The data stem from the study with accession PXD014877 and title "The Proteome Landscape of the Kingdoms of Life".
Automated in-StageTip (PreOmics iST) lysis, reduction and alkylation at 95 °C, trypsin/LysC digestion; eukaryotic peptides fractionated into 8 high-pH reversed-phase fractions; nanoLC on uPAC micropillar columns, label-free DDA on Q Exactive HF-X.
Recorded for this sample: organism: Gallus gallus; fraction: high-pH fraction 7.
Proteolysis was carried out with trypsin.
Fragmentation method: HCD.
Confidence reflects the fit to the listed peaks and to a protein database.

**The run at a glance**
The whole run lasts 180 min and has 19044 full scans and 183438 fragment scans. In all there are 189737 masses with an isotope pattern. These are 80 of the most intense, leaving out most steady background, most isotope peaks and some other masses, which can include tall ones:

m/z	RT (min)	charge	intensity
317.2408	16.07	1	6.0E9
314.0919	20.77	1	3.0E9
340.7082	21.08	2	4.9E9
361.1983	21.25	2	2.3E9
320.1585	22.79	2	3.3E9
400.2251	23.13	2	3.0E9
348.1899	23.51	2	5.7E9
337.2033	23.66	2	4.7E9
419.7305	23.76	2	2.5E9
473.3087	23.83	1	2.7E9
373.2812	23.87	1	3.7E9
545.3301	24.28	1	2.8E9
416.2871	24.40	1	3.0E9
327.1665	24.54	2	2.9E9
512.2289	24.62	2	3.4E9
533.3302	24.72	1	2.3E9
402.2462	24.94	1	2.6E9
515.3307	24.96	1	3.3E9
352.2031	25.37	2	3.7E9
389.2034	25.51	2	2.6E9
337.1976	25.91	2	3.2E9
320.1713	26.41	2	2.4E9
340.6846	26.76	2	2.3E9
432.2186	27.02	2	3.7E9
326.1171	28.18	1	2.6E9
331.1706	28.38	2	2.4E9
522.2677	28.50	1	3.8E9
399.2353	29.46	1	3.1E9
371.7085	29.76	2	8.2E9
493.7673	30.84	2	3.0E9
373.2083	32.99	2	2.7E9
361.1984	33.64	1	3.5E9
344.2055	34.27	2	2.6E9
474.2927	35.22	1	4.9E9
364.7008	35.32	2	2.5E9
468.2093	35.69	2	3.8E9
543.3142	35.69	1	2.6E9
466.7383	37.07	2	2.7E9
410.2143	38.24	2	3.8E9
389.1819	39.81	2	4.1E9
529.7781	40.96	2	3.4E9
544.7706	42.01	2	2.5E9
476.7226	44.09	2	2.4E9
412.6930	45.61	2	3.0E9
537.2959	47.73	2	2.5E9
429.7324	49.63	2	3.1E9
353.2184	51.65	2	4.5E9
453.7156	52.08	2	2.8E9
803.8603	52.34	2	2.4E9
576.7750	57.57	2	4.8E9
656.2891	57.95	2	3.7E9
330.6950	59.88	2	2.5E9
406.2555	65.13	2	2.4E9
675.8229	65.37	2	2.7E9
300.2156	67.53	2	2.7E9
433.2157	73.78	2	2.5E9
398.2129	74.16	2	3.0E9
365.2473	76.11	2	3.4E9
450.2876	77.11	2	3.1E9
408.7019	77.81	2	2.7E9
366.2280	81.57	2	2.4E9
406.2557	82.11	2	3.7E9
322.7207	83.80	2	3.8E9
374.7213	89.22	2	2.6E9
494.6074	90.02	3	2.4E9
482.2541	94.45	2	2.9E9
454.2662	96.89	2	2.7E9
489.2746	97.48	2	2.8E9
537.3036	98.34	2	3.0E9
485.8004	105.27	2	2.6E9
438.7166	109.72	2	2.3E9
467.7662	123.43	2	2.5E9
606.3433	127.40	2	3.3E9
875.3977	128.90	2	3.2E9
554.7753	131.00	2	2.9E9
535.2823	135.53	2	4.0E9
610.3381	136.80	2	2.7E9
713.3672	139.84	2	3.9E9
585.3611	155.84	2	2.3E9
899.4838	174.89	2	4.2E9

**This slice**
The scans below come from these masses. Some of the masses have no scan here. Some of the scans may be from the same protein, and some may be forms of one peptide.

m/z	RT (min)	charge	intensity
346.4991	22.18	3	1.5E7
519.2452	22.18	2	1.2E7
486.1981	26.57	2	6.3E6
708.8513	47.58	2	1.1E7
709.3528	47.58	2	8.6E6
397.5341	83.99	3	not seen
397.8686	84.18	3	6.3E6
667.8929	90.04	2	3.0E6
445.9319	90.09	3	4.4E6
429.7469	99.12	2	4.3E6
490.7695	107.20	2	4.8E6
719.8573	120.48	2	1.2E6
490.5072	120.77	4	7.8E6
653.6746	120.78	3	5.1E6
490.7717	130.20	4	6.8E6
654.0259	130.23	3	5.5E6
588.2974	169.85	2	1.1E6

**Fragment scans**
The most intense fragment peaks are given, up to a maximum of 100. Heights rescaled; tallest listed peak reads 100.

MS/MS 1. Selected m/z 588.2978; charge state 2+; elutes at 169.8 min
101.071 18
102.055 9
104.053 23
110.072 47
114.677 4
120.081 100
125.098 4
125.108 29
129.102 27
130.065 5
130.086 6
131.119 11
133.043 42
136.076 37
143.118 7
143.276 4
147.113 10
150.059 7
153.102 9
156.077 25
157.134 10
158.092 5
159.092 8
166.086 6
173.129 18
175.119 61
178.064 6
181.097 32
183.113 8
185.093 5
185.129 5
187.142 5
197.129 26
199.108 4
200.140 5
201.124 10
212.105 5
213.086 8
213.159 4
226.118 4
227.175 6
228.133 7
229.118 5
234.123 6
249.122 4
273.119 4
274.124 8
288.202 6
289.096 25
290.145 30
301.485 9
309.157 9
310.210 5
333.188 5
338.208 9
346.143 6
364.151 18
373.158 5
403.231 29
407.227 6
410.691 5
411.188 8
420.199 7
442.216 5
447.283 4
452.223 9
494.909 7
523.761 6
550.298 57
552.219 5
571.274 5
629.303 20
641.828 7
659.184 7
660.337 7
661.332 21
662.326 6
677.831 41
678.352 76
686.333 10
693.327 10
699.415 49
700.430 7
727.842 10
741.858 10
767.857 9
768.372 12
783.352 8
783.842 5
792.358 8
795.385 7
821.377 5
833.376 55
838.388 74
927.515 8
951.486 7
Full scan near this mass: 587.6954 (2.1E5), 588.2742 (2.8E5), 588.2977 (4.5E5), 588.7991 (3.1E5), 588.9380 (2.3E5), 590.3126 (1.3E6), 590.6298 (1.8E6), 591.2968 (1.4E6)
Best candidate: [Gln->pyro-Glu]-QILC[Carbamidomethyl]QFIDR - 99%
Fragment assignments: 120.081 is imm F | 678.352 is y5 | 838.388 is y6 | 175.119 is y1 | 550.298 is y4 | 133.043 is imm C(cam) | 290.145 is y2 | 403.231 is y3 | 197.129 is a2 | 661.332 is y5-NH3 | 101.071 is imm Q | 338.208 is b3 | 411.188 is y6-NH3^2 | 158.092 is y1-NH3 | 310.210 is a3 | 410.691 is y6-H2O^2 | 273.119 is y2-NH3

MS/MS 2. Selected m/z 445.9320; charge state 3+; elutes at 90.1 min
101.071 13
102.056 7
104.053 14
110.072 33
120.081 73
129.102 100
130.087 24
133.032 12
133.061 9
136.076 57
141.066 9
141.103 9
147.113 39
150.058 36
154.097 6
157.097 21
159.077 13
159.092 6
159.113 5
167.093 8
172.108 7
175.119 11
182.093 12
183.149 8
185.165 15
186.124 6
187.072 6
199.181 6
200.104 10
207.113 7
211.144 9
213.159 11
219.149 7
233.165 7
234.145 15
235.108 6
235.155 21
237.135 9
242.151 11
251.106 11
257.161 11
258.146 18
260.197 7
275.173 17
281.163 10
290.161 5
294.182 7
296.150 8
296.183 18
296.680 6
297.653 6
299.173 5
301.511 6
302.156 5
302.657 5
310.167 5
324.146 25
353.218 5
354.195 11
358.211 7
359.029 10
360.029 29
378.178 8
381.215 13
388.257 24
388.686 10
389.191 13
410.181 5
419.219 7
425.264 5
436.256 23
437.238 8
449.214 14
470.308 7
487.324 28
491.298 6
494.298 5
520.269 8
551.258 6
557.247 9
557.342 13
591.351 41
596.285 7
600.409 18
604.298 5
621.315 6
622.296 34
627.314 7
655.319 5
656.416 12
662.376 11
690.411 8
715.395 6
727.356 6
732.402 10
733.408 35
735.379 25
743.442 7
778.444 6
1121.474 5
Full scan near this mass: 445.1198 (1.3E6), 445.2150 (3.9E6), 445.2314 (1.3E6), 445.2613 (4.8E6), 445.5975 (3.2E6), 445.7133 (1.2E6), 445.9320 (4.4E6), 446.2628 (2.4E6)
Best candidate: GEVHQALIVLQK picked at isotope +1 - 99%
Fragment assignments: 129.102 is y1-H2O | 147.113 is y1 | 622.296 is b6 | 110.072 is imm H | 487.324 is y4 | 735.379 is b7 | 388.257 is y3 | 130.087 is y1-NH3 | 600.409 is y5 | 258.146 is a3 | 275.173 is y2 | 159.077 is a2 | 101.071 is imm Q | 257.161 is y2-H2O | 102.056 is imm E | 551.258 is b5 | 187.072 is b2

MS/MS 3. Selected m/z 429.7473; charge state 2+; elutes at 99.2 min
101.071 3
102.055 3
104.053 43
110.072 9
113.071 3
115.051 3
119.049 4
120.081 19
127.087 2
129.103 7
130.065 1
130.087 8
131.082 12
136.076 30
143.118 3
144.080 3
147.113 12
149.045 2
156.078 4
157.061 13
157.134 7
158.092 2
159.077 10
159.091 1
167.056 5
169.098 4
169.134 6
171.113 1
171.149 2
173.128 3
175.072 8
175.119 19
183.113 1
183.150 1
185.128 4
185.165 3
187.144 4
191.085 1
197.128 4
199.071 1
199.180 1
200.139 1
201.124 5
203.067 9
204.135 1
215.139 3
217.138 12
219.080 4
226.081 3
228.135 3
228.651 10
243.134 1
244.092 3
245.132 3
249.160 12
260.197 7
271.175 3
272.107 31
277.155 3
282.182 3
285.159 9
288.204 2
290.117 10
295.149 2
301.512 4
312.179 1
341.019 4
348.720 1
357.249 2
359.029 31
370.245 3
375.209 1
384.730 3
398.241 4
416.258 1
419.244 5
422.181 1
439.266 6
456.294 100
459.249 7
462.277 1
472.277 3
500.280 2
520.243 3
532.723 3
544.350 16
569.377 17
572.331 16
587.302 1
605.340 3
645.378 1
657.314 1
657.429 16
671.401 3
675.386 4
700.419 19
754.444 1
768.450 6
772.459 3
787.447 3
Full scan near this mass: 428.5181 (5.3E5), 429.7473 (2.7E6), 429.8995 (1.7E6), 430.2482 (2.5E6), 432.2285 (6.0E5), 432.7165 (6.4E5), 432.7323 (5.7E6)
Best candidate: ASMIPALR - 99%
Fragment assignments: 456.294 is y4 | 104.053 is imm M | 272.107 is b3-H2O | 175.119 is y1 | 700.419 is y6 | 569.377 is y5 | 131.082 is a2 | 217.138 is internal-MI-CO | 159.077 is b2 | 228.651 is y4^2 | 290.117 is b3 | 157.134 is internal-AL-CO | 439.266 is y4-NH3 | 169.098 is internal-PA | 185.128 is internal-AL | 219.080 is internal-SM | 787.447 is y7 | 282.182 is internal-IPA | 271.175 is y2-NH3 | 245.132 is internal-MI | 288.204 is y2 | 158.092 is y1-NH3 | 191.085 is internal-SM-CO

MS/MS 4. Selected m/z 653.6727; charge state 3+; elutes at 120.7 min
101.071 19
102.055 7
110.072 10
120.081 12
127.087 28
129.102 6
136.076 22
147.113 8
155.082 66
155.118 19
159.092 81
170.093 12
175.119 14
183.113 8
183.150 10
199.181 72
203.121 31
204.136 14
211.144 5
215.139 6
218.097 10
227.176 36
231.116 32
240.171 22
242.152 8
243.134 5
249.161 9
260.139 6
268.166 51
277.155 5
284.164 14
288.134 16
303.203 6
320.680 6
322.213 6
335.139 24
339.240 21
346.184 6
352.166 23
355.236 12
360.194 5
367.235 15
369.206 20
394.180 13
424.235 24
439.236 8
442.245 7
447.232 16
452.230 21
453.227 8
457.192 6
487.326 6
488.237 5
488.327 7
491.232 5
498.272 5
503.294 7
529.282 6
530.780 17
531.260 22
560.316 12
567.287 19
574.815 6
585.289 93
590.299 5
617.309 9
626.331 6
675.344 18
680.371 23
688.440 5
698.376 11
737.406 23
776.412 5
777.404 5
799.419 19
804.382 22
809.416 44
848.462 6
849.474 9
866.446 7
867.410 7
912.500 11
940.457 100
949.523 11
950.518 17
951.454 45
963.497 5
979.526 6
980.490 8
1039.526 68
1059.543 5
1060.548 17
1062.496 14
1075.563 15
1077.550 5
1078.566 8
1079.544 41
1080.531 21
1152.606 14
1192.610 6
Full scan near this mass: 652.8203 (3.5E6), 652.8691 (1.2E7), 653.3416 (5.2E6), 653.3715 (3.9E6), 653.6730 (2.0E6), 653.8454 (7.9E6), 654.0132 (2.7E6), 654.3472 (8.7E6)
Best candidate: FPEHVQEILEPHLNTR - 90%
Fragment assignments: 737.406 is y6 | 369.206 is y6^2 | 101.071 is imm Q | 1075.563 is b9-H2O | 175.119 is y1 | 120.081 is imm F | 110.072 is imm H | 980.490 is b8 | 866.446 is y7 | 503.294 is y4 | 102.055 is imm E | 979.526 is y8 | 320.680 is y5^2
Apparently also in the isolation window: GPIVMELQTYR (2+), giving 155.082 is b2 | 268.166 is b3 | 367.235 is b4 | 498.272 is b5 | 567.287 is y4 | 680.371 is y5 | 809.416 is y6 | 940.457 is y7 | 1039.526 is y8 | 1152.606 is y9

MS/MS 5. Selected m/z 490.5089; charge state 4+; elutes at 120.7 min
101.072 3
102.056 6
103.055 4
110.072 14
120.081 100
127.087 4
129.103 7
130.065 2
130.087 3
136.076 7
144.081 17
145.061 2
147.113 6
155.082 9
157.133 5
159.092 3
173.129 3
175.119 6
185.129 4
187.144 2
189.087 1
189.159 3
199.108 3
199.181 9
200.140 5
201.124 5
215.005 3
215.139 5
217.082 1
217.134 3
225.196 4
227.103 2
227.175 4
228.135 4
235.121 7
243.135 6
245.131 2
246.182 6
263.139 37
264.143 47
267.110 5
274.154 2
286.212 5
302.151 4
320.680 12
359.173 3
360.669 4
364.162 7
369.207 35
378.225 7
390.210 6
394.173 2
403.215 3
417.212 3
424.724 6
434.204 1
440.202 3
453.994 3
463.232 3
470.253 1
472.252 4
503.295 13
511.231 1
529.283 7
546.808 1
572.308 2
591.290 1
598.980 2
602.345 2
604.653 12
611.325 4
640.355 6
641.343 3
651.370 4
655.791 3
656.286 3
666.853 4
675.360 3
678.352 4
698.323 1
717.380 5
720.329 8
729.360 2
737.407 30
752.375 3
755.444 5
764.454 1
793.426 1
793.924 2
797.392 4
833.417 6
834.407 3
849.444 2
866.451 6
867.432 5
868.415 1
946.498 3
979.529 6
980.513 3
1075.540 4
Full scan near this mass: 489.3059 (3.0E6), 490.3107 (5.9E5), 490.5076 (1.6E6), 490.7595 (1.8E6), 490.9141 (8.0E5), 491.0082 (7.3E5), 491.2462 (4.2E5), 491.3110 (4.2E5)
Same neutral mass as scan 4, in a different charge state and at about the same time. The peaks in common include that scan's y1, y4, y5^2, y6, y6^2, y7 and y8.
Best candidate: FPEHVQEILEPHLNTR - 99%
Fragment assignments: 120.081 is imm F | 369.207 is y6^2 | 737.407 is y6 | 110.072 is imm H | 503.295 is y4 | 320.680 is y5^2 | 604.653 is y15^3 | 199.181 is internal-IL-CO | 720.329 is internal-PEHVQE | 364.162 is internal-PEH | 529.283 is y13^3 | 235.121 is internal-PH | 390.210 is y3 | 102.056 is imm E | 424.724 is y7-H2O^2 | 833.417 is b14-H2O^2 | 866.451 is y7 | 175.119 is y1 | 640.355 is y5 | 979.529 is y8 | 243.135 is internal-EI | 215.139 is internal-EI-CO | 200.140 is internal-VQ-CO | 267.110 is internal-EH | 227.175 is internal-IL | 666.853 is y11-NH3^2 | 228.135 is internal-VQ | 101.072 is imm Q | 463.232 is internal-PEHV | 217.134 is a2 | 199.108 is internal-PE-CO | 675.360 is y11^2 | 245.131 is b2 | 227.103 is internal-PE | 793.924 is y13^2 isotope | 572.308 is y14^3 | 849.444 is y14-NH3^2 | 546.808 is y9^2 | 793.426 is y13^2 | 434.204 is b7^2 | 591.290 is internal-PEHVQ | 511.231 is b4

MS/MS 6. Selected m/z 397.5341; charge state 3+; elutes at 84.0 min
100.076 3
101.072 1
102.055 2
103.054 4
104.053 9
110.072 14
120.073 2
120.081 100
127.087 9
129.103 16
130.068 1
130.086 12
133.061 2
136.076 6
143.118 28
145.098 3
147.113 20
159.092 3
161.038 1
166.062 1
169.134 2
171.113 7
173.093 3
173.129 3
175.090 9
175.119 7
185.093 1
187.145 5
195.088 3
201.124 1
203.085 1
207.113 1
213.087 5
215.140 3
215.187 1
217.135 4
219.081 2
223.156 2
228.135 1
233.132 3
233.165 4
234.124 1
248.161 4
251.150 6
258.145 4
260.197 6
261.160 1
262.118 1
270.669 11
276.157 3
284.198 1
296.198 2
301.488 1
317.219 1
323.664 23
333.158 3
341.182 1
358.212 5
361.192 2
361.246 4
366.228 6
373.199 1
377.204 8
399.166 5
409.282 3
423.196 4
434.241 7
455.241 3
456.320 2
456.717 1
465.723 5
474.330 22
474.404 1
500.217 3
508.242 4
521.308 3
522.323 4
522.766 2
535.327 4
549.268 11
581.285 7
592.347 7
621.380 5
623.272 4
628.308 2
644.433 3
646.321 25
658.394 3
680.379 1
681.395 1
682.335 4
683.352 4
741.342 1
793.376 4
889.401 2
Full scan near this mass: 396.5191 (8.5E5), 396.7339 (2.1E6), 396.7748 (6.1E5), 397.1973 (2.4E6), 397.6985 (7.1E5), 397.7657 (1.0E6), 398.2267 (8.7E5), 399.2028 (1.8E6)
Best candidate: FLHGIDMTEK - 99%
Fragment assignments: 120.081 is imm F | 147.113 is y1 | 129.103 is y1-H2O | 110.072 is imm H | 130.086 is y1-NH3 | 104.053 is imm M | 377.204 is y3 | 465.723 is y8^2 | 623.272 is y5 | 423.196 is internal-HGID | 793.376 is y7 | 508.242 is y4 | 258.145 is y2-H2O | 683.352 is b6 | 233.165 is a2 | 455.241 is b4 | 276.157 is y2 | 102.055 is imm E | 261.160 is b2 | 456.717 is y8-H2O^2 | 130.068 is y2-NH3^2

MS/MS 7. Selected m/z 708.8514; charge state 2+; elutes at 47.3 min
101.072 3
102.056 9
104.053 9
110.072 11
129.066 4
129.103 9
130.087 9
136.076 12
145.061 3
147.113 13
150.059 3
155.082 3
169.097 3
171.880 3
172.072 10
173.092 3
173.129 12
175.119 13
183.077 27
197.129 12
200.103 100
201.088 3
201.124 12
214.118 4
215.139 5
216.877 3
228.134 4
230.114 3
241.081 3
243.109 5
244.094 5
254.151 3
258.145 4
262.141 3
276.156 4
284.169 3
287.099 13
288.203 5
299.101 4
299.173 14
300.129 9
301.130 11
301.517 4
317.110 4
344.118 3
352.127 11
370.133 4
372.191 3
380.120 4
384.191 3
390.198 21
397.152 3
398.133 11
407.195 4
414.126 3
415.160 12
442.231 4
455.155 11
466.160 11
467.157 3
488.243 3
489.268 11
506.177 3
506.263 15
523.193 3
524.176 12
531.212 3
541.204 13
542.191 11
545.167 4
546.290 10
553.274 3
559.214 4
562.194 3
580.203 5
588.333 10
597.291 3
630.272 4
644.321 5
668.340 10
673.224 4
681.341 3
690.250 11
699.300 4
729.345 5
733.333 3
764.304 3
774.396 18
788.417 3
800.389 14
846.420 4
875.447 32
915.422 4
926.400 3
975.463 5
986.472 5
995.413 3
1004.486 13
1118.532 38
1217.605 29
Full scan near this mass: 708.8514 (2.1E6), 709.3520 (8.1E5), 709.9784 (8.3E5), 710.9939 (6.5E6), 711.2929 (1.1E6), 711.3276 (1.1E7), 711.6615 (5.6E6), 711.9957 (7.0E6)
Best candidate: AQVNETGEVVNEK - 99%
Fragment assignments: 200.103 is b2 | 1118.532 is y10 | 875.447 is y8 | 1217.605 is y11 | 183.077 is b2-NH3 | 390.198 is y3 | 774.396 is y7 | 299.173 is b3 | 147.113 is y1 | 1004.486 is y9 | 489.268 is y4 | 588.333 is y5 | 102.056 is imm E | 129.103 is y1-H2O | 130.087 is y1-NH3 | 244.094 is internal-NE | 986.472 is y9-H2O | 214.118 is internal-VN | 442.231 is internal-EVVN | 276.156 is y2 | 228.134 is internal-QV | 258.145 is y2-H2O | 101.072 is imm Q | 372.191 is y3-H2O

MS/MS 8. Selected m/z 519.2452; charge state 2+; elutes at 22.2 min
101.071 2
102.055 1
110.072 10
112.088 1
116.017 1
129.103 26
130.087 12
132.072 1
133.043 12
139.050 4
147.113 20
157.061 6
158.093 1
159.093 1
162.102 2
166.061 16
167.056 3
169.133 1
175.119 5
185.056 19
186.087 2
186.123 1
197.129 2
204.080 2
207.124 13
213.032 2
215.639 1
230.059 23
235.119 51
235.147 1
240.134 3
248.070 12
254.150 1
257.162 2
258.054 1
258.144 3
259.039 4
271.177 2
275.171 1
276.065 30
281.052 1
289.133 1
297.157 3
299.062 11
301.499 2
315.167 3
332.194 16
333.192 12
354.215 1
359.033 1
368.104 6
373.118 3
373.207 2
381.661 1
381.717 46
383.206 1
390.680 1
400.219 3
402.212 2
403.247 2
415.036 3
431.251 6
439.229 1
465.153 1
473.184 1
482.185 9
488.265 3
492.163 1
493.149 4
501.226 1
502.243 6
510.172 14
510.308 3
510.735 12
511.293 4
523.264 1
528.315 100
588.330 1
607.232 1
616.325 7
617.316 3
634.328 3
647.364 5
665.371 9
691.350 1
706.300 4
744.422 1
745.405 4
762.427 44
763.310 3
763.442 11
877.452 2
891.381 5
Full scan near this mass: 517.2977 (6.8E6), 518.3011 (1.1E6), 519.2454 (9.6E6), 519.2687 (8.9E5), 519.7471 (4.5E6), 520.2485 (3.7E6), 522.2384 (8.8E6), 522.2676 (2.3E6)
Best candidate: C[Carbamidomethyl]DPHPVGQK - 99%
Fragment assignments: 528.315 is y5 | 235.119 is internal-PH | 381.717 is y7^2 | 762.427 is y7 | 276.065 is b2 | 129.103 is y1-H2O | 147.113 is y1 | 332.194 is y3 | 510.172 is b4 | 207.124 is internal-PH-CO | 248.070 is a2 | 133.043 is a1 | 333.192 is y6^2 | 130.087 is y1-NH3 | 510.735 is p-NH3^2 | 110.072 is imm H | 665.371 is y6 | 482.185 is a4 | 616.325 is internal-PHPVGQ | 891.381 is b8 | 706.300 is b6 | 745.405 is y7-NH3 | 511.293 is y5-NH3 | 488.265 is internal-PHPVG | 763.310 is b7 | 258.144 is y2-NH3 | 373.118 is b3 | 315.167 is y3-NH3 | 186.087 is internal-GQ | 197.129 is internal-PV | 101.071 is imm Q | 257.162 is y2-H2O | 373.207 is y7-NH3^2 | 877.452 is y8 | 169.133 is internal-PV-CO | 492.163 is b4-H2O | 439.229 is y8^2 | 275.171 is y2 | 254.150 is internal-PVG | 158.093 is internal-GQ-CO | 258.054 is b2-H2O | 607.232 is b5

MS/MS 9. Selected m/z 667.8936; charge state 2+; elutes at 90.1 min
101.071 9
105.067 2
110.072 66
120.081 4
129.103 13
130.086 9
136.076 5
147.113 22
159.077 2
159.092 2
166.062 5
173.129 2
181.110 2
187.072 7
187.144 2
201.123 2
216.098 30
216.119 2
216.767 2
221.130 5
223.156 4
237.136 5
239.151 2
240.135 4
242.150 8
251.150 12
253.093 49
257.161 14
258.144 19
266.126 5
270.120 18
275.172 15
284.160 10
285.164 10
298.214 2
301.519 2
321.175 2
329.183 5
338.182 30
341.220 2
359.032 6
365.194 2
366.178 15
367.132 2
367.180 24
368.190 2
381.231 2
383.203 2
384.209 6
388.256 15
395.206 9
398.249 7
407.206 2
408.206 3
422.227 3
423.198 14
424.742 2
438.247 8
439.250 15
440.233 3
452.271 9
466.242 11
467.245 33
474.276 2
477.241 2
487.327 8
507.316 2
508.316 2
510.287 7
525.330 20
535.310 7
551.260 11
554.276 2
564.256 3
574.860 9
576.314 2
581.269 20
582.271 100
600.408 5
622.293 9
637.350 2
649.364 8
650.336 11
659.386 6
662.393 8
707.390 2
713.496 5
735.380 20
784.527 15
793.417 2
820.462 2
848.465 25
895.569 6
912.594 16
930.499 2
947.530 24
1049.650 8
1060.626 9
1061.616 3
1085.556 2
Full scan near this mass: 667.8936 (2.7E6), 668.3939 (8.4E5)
Best candidate: GEVHQALIVLQK - 99%
Fragment assignments: 110.072 is imm H | 848.465 is b8 | 947.530 is b9 | 147.113 is y1 | 525.330 is y9^2 | 735.380 is b7 | 258.144 is a3 | 912.594 is y8 | 784.527 is y7 | 388.256 is y3 | 366.178 is internal-EVH | 275.172 is y2 | 257.161 is y2-H2O | 423.198 is b4 | 129.103 is y1-H2O | 551.260 is b5 | 395.206 is a4 | 130.086 is y1-NH3 | 574.860 is y10^2 | 622.293 is b6 | 1060.626 is b10 | 101.071 is imm Q | 487.327 is y4 | 1049.650 is y9 | 187.072 is b2 | 895.569 is y8-NH3 | 659.386 is p-NH3^2 | 713.496 is y6 | 600.408 is y5 | 474.276 is b9^2 | 424.742 is b8^2 | 365.194 is internal-VHQ | 298.214 is internal-ALI | 368.190 is b7^2 | 707.390 is a7 | 159.077 is a2 | 341.220 is internal-VLQ | 930.499 is b9-NH3

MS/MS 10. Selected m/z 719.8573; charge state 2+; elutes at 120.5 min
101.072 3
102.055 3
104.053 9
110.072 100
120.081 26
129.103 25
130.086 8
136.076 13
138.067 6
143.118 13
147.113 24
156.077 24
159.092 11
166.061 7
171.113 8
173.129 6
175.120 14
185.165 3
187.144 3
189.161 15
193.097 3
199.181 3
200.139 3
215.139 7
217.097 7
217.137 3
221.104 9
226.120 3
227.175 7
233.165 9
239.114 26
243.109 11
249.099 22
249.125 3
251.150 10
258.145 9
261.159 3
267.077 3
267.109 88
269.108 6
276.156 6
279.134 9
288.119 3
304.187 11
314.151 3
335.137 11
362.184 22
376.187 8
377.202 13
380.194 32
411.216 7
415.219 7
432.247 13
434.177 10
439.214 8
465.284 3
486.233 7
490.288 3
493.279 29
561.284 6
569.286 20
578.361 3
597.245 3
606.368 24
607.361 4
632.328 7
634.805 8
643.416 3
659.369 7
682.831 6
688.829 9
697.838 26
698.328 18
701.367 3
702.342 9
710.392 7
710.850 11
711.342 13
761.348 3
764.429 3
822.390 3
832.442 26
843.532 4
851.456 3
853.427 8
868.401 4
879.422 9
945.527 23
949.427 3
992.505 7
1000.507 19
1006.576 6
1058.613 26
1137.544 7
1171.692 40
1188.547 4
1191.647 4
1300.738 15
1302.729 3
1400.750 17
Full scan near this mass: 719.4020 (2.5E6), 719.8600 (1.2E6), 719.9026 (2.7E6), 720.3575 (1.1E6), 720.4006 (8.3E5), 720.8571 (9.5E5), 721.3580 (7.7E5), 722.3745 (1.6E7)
Best candidate: AVMHFESFITEK - 99%
Fragment assignments: 110.072 is imm H | 120.081 is imm F | 129.103 is y1-H2O | 147.113 is y1 | 569.286 is y9^2 | 1000.507 is y8 | 377.202 is y3 | 711.342 is p-NH3^2 | 143.118 is a2 | 710.850 is p-H2O^2 | 258.145 is y2-H2O | 104.053 is imm M | 853.427 is y7 | 171.113 is b2 | 130.086 is y1-NH3 | 634.805 is y10^2 | 439.214 is b4 | 411.216 is a4 | 276.156 is y2 | 949.427 is b8 | 102.055 is imm E | 490.288 is y4

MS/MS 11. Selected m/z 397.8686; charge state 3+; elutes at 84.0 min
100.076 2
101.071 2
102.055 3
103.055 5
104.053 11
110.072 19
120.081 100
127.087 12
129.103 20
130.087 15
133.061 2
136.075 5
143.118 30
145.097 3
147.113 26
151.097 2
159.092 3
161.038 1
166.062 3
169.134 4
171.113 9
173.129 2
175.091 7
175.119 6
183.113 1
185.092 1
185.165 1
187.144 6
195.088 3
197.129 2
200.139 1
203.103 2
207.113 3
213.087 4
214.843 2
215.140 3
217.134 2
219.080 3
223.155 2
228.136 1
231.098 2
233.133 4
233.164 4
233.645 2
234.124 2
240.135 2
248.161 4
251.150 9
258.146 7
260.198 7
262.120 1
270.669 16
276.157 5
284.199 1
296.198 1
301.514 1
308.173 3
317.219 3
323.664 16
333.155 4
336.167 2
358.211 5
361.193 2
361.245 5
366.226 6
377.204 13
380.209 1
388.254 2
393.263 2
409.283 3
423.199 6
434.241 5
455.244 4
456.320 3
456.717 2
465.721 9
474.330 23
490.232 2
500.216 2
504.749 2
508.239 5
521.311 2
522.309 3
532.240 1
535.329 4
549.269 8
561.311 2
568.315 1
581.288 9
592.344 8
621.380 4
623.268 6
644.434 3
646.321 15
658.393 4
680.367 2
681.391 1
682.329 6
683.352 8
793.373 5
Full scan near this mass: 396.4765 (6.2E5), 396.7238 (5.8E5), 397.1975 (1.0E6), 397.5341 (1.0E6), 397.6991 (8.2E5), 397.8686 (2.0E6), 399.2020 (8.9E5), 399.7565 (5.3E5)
Best candidate: FLHGIDMTEK picked at isotope +1 - 99%
Fragment assignments: 120.081 is imm F | 147.113 is y1 | 129.103 is y1-H2O | 110.072 is imm H | 130.087 is y1-NH3 | 377.204 is y3 | 104.053 is imm M | 465.721 is y8^2 | 683.352 is b6 | 258.146 is y2-H2O | 623.268 is y5 | 423.199 is internal-HGID | 276.157 is y2 | 793.373 is y7 | 508.239 is y4 | 455.244 is b4 | 233.164 is a2 | 102.055 is imm E | 308.173 is internal-LHG | 490.232 is y4-H2O | 456.717 is y8-H2O^2 | 568.315 is b5 | 380.209 is b3-H2O

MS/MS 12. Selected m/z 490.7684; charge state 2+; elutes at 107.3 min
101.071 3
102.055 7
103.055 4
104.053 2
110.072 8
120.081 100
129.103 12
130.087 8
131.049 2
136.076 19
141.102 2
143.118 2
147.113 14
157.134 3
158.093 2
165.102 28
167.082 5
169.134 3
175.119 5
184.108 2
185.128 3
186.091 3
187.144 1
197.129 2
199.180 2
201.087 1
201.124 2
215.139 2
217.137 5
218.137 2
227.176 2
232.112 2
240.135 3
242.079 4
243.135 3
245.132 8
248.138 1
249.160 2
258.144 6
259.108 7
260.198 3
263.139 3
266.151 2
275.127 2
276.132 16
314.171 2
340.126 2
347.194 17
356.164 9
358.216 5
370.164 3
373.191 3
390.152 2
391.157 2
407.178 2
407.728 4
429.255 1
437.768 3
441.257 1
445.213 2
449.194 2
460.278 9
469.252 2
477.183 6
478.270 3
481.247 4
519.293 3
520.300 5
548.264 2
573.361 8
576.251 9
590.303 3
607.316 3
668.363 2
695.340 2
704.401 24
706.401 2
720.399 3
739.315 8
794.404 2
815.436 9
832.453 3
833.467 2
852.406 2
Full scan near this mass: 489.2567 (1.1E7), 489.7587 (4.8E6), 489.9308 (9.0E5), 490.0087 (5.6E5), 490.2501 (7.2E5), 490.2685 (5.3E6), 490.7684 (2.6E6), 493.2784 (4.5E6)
Best candidate: FQMLIAEK picked at isotope +1 - 99%
Fragment assignments: 120.081 is imm F | 704.401 is y6 | 347.194 is y3 | 276.132 is b2 | 147.113 is y1 | 129.103 is y1-H2O | 815.436 is y7-NH3 | 460.278 is y4 | 245.132 is internal-ML | 573.361 is y5 | 130.087 is y1-NH3 | 259.108 is b2-NH3 | 102.055 is imm E | 258.144 is y2-H2O | 358.216 is internal-MLI | 217.137 is internal-ML-CO | 407.728 is y7-H2O^2 | 832.453 is y7 | 101.071 is imm Q | 157.134 is internal-IA-CO | 373.191 is internal-QML | 185.128 is internal-IA | 199.180 is internal-LI-CO | 104.053 is imm M | 407.178 is b3 | 227.176 is internal-LI | 390.152 is b3-NH3 | 314.171 is internal-IAE | 429.255 is internal-MLIA | 201.087 is internal-AE | 248.138 is a2

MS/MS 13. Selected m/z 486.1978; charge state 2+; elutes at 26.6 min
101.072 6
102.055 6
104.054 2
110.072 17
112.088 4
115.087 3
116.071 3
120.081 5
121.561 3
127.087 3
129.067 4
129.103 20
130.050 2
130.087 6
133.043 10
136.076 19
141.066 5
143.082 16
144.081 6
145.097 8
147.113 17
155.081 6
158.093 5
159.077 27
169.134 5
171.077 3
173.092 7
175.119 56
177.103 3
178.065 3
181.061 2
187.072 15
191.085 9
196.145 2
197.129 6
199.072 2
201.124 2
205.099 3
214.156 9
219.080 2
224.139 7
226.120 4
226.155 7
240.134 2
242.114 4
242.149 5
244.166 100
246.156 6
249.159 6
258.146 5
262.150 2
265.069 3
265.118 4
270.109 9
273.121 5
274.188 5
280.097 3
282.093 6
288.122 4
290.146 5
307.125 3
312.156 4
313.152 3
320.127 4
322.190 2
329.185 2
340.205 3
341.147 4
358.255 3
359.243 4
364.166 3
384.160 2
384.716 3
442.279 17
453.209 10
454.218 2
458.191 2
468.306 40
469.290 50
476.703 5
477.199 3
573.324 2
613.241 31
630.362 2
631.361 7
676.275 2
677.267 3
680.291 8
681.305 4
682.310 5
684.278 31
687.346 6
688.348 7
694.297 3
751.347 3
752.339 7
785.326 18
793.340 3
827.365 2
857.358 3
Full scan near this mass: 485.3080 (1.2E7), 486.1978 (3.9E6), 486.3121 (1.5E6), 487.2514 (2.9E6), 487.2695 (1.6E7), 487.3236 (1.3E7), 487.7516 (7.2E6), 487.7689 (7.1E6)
Best candidate: DATAC[Carbamidomethyl]YDR - 99%
Fragment assignments: 175.119 is y1 | 613.241 is y4 | 684.278 is y5 | 159.077 is a2 | 136.076 is imm Y | 785.326 is y6 | 187.072 is b2 | 453.209 is y3 | 133.043 is imm C(cam) | 270.109 is b3-H2O | 273.121 is y2-NH3 | 158.093 is y1-NH3 | 290.146 is y2 | 341.147 is b4-H2O | 288.122 is b3 | 112.088 is imm R-NH3 | 307.125 is y4^2 | 384.160 is y6-H2O^2

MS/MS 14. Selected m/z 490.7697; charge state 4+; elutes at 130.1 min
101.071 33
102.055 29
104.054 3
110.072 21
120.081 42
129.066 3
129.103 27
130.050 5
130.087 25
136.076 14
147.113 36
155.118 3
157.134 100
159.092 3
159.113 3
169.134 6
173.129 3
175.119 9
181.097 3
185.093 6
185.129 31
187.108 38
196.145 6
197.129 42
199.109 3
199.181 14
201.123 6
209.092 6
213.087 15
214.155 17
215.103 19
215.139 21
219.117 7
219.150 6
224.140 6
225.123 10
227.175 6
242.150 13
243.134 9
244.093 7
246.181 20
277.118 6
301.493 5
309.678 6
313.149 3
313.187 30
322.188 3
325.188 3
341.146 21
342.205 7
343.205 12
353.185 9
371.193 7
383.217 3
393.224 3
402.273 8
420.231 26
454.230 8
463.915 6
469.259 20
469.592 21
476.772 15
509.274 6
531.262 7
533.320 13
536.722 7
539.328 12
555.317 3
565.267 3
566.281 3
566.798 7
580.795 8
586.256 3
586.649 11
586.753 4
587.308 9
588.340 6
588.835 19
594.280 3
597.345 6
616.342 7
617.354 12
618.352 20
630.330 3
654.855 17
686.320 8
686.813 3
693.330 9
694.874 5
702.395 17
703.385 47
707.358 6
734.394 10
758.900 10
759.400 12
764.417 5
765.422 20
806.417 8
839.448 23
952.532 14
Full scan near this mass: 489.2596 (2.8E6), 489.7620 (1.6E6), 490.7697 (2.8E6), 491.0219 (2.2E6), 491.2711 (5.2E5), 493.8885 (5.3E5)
Best candidate: AIQLEPDQIIHYHGVVK - 99%
Fragment assignments: 157.134 is a2 | 703.385 is y12^2 | 147.113 is y1 | 101.071 is imm Q | 185.129 is b2 | 313.187 is b3 | 102.055 is imm E | 129.103 is y1-H2O | 420.231 is y7^2 | 130.087 is y1-NH3 | 839.448 is y7 | 341.146 is internal-PDQ | 110.072 is imm H | 215.139 is internal-LE-CO | 469.592 is y12^3 isotope | 469.259 is y12^3 | 246.181 is y2 | 588.835 is y10-NH3^2 | 654.855 is y11^2 | 214.155 is internal-IQ-CO | 702.395 is y6 | 476.772 is y8^2 | 213.087 is internal-PD | 199.181 is internal-II-CO | 136.076 is imm Y | 952.532 is y8 | 242.150 is internal-IQ | 533.320 is y9^2 | 759.400 is y13-NH3^2 | 539.328 is y5 | 758.900 is y13-H2O^2 | 225.123 is internal-LE-H2O | 243.134 is internal-LE | 353.185 is internal-QLE-H2O | 402.273 is y4 | 454.230 is internal-PDQI | 244.093 is internal-DQ | 371.193 is internal-QLE | 227.175 is internal-II | 597.345 is y10^2 | 185.093 is internal-PD-CO | 694.874 is y12-NH3^2 | 393.224 is internal-HGVV | 555.317 is b5 | 173.129 is y3^2

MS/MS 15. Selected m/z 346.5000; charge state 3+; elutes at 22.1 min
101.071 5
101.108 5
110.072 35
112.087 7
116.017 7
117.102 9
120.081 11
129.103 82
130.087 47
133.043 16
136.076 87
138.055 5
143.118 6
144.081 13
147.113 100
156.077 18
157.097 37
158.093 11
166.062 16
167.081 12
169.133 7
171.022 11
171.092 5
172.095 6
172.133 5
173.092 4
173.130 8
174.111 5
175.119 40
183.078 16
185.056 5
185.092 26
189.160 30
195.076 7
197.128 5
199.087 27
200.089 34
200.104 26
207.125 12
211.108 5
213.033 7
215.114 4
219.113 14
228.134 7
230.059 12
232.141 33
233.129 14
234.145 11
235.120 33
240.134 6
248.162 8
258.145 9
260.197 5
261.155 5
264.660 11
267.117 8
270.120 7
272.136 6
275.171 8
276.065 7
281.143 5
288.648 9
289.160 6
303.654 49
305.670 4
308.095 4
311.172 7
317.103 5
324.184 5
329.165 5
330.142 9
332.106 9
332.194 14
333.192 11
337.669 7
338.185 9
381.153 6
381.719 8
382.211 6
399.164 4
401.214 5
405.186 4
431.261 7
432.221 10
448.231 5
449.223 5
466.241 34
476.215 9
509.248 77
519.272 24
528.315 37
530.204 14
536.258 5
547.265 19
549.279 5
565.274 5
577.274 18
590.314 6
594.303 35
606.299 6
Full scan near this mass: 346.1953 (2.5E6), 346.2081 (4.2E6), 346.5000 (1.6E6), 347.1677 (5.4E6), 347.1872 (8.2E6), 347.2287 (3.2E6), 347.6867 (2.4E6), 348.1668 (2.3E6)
The same neutral mass as scan 8, in a different charge state and at about the same time. Recurring here: scan 8's b2, y1, y2, y3, y5, y6^2 and y7^2.
Best candidate: C[Carbamidomethyl]DPHPVGQK - 99%
Fragment assignments: 147.113 is y1 | 129.103 is y1-H2O | 130.087 is y1-NH3 | 528.315 is y5 | 110.072 is imm H | 133.043 is a1 | 332.194 is y3 | 264.660 is y5^2 | 333.192 is y6^2 | 258.145 is y2-NH3 | 381.719 is y7^2 | 275.171 is y2 | 276.065 is b2 | 431.261 is y4 | 382.211 is internal-PVGQ | 101.071 is imm Q | 101.108 is imm K

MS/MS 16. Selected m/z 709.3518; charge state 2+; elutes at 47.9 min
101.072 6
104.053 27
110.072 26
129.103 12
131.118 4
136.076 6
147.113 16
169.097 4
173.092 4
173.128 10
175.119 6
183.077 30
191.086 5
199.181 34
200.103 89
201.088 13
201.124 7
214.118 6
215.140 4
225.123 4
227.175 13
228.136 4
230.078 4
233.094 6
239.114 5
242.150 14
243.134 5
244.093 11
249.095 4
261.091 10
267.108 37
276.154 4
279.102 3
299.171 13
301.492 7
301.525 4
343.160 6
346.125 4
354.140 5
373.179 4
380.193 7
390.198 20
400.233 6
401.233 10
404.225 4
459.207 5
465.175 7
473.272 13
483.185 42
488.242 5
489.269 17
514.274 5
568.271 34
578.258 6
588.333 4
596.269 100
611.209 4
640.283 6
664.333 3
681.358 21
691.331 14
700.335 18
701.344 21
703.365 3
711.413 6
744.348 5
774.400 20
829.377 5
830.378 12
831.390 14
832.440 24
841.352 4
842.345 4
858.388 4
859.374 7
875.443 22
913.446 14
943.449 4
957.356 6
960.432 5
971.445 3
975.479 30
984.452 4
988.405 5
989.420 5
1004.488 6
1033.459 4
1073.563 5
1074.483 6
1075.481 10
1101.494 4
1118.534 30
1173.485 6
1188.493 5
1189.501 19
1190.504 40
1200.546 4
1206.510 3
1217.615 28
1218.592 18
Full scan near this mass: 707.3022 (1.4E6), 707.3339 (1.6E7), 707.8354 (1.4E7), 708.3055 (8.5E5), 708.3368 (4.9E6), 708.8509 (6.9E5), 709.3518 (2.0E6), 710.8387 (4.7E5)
Best candidate: AQVNETGEVVNEK picked at isotope +1 - 99%
Fragment assignments: 200.103 is b2 | 183.077 is b2-NH3 | 1118.534 is y10 | 1217.615 is y11 | 875.443 is y8 | 701.344 is b7 isotope | 390.198 is y3 | 774.400 is y7 | 700.335 is b7 | 489.269 is y4 | 147.113 is y1 | 299.171 is b3 | 129.103 is y1-H2O | 830.378 is b8 isotope | 1004.488 is y9 | 101.072 is imm Q | 343.160 is internal-VNE | 829.377 is b8 | 276.154 is y2 | 588.333 is y5 | 373.179 is y3-NH3 | 1101.494 is y10-NH3 | 664.333 is y12-H2O^2

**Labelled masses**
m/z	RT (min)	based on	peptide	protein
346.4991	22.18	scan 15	C[Carbamidomethyl]DPHPVGQK	NUSAP1
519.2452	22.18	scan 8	C[Carbamidomethyl]DPHPVGQK	NUSAP1
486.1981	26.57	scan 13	DATAC[Carbamidomethyl]YDR	ATR
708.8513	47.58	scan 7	AQVNETGEVVNEK	ATR
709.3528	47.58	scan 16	AQVNETGEVVNEK picked at isotope +1	ATR
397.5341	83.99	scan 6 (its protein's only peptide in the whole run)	FLHGIDMTEK	METTL15 (rests on one peptide)
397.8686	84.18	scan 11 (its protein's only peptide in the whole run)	FLHGIDMTEK picked at isotope +1	METTL15 (rests on one peptide)
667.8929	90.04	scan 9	GEVHQALIVLQK	ATR
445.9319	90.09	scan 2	GEVHQALIVLQK picked at isotope +1	ATR
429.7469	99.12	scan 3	ASMIPALR	ATR
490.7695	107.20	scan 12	FQMLIAEK picked at isotope +1	ATR
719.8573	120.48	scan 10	AVMHFESFITEK	ATR
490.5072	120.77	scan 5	FPEHVQEILEPHLNTR	ATR
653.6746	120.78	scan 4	FPEHVQEILEPHLNTR	ATR
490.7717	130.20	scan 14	AIQLEPDQIIHYHGVVK	ATR
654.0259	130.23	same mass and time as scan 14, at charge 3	AIQLEPDQIIHYHGVVK	ATR
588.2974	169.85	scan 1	[Gln->pyro-Glu]-QILC[Carbamidomethyl]QFIDR	ATR

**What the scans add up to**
- Scans 1, 2, 3, 4, 5, 7, 9, 10, 12, 13, 14 and 16: 9 peptides of Serine/threonine-protein kinase ATR (ATR, A0A8V0YZV9). These scans cover residues 9-16, 35-43, 1467-1482, 1617-1624, 1674-1685, 1737-1761, 1986-1997 and 2591-2603 of its 2660 residues.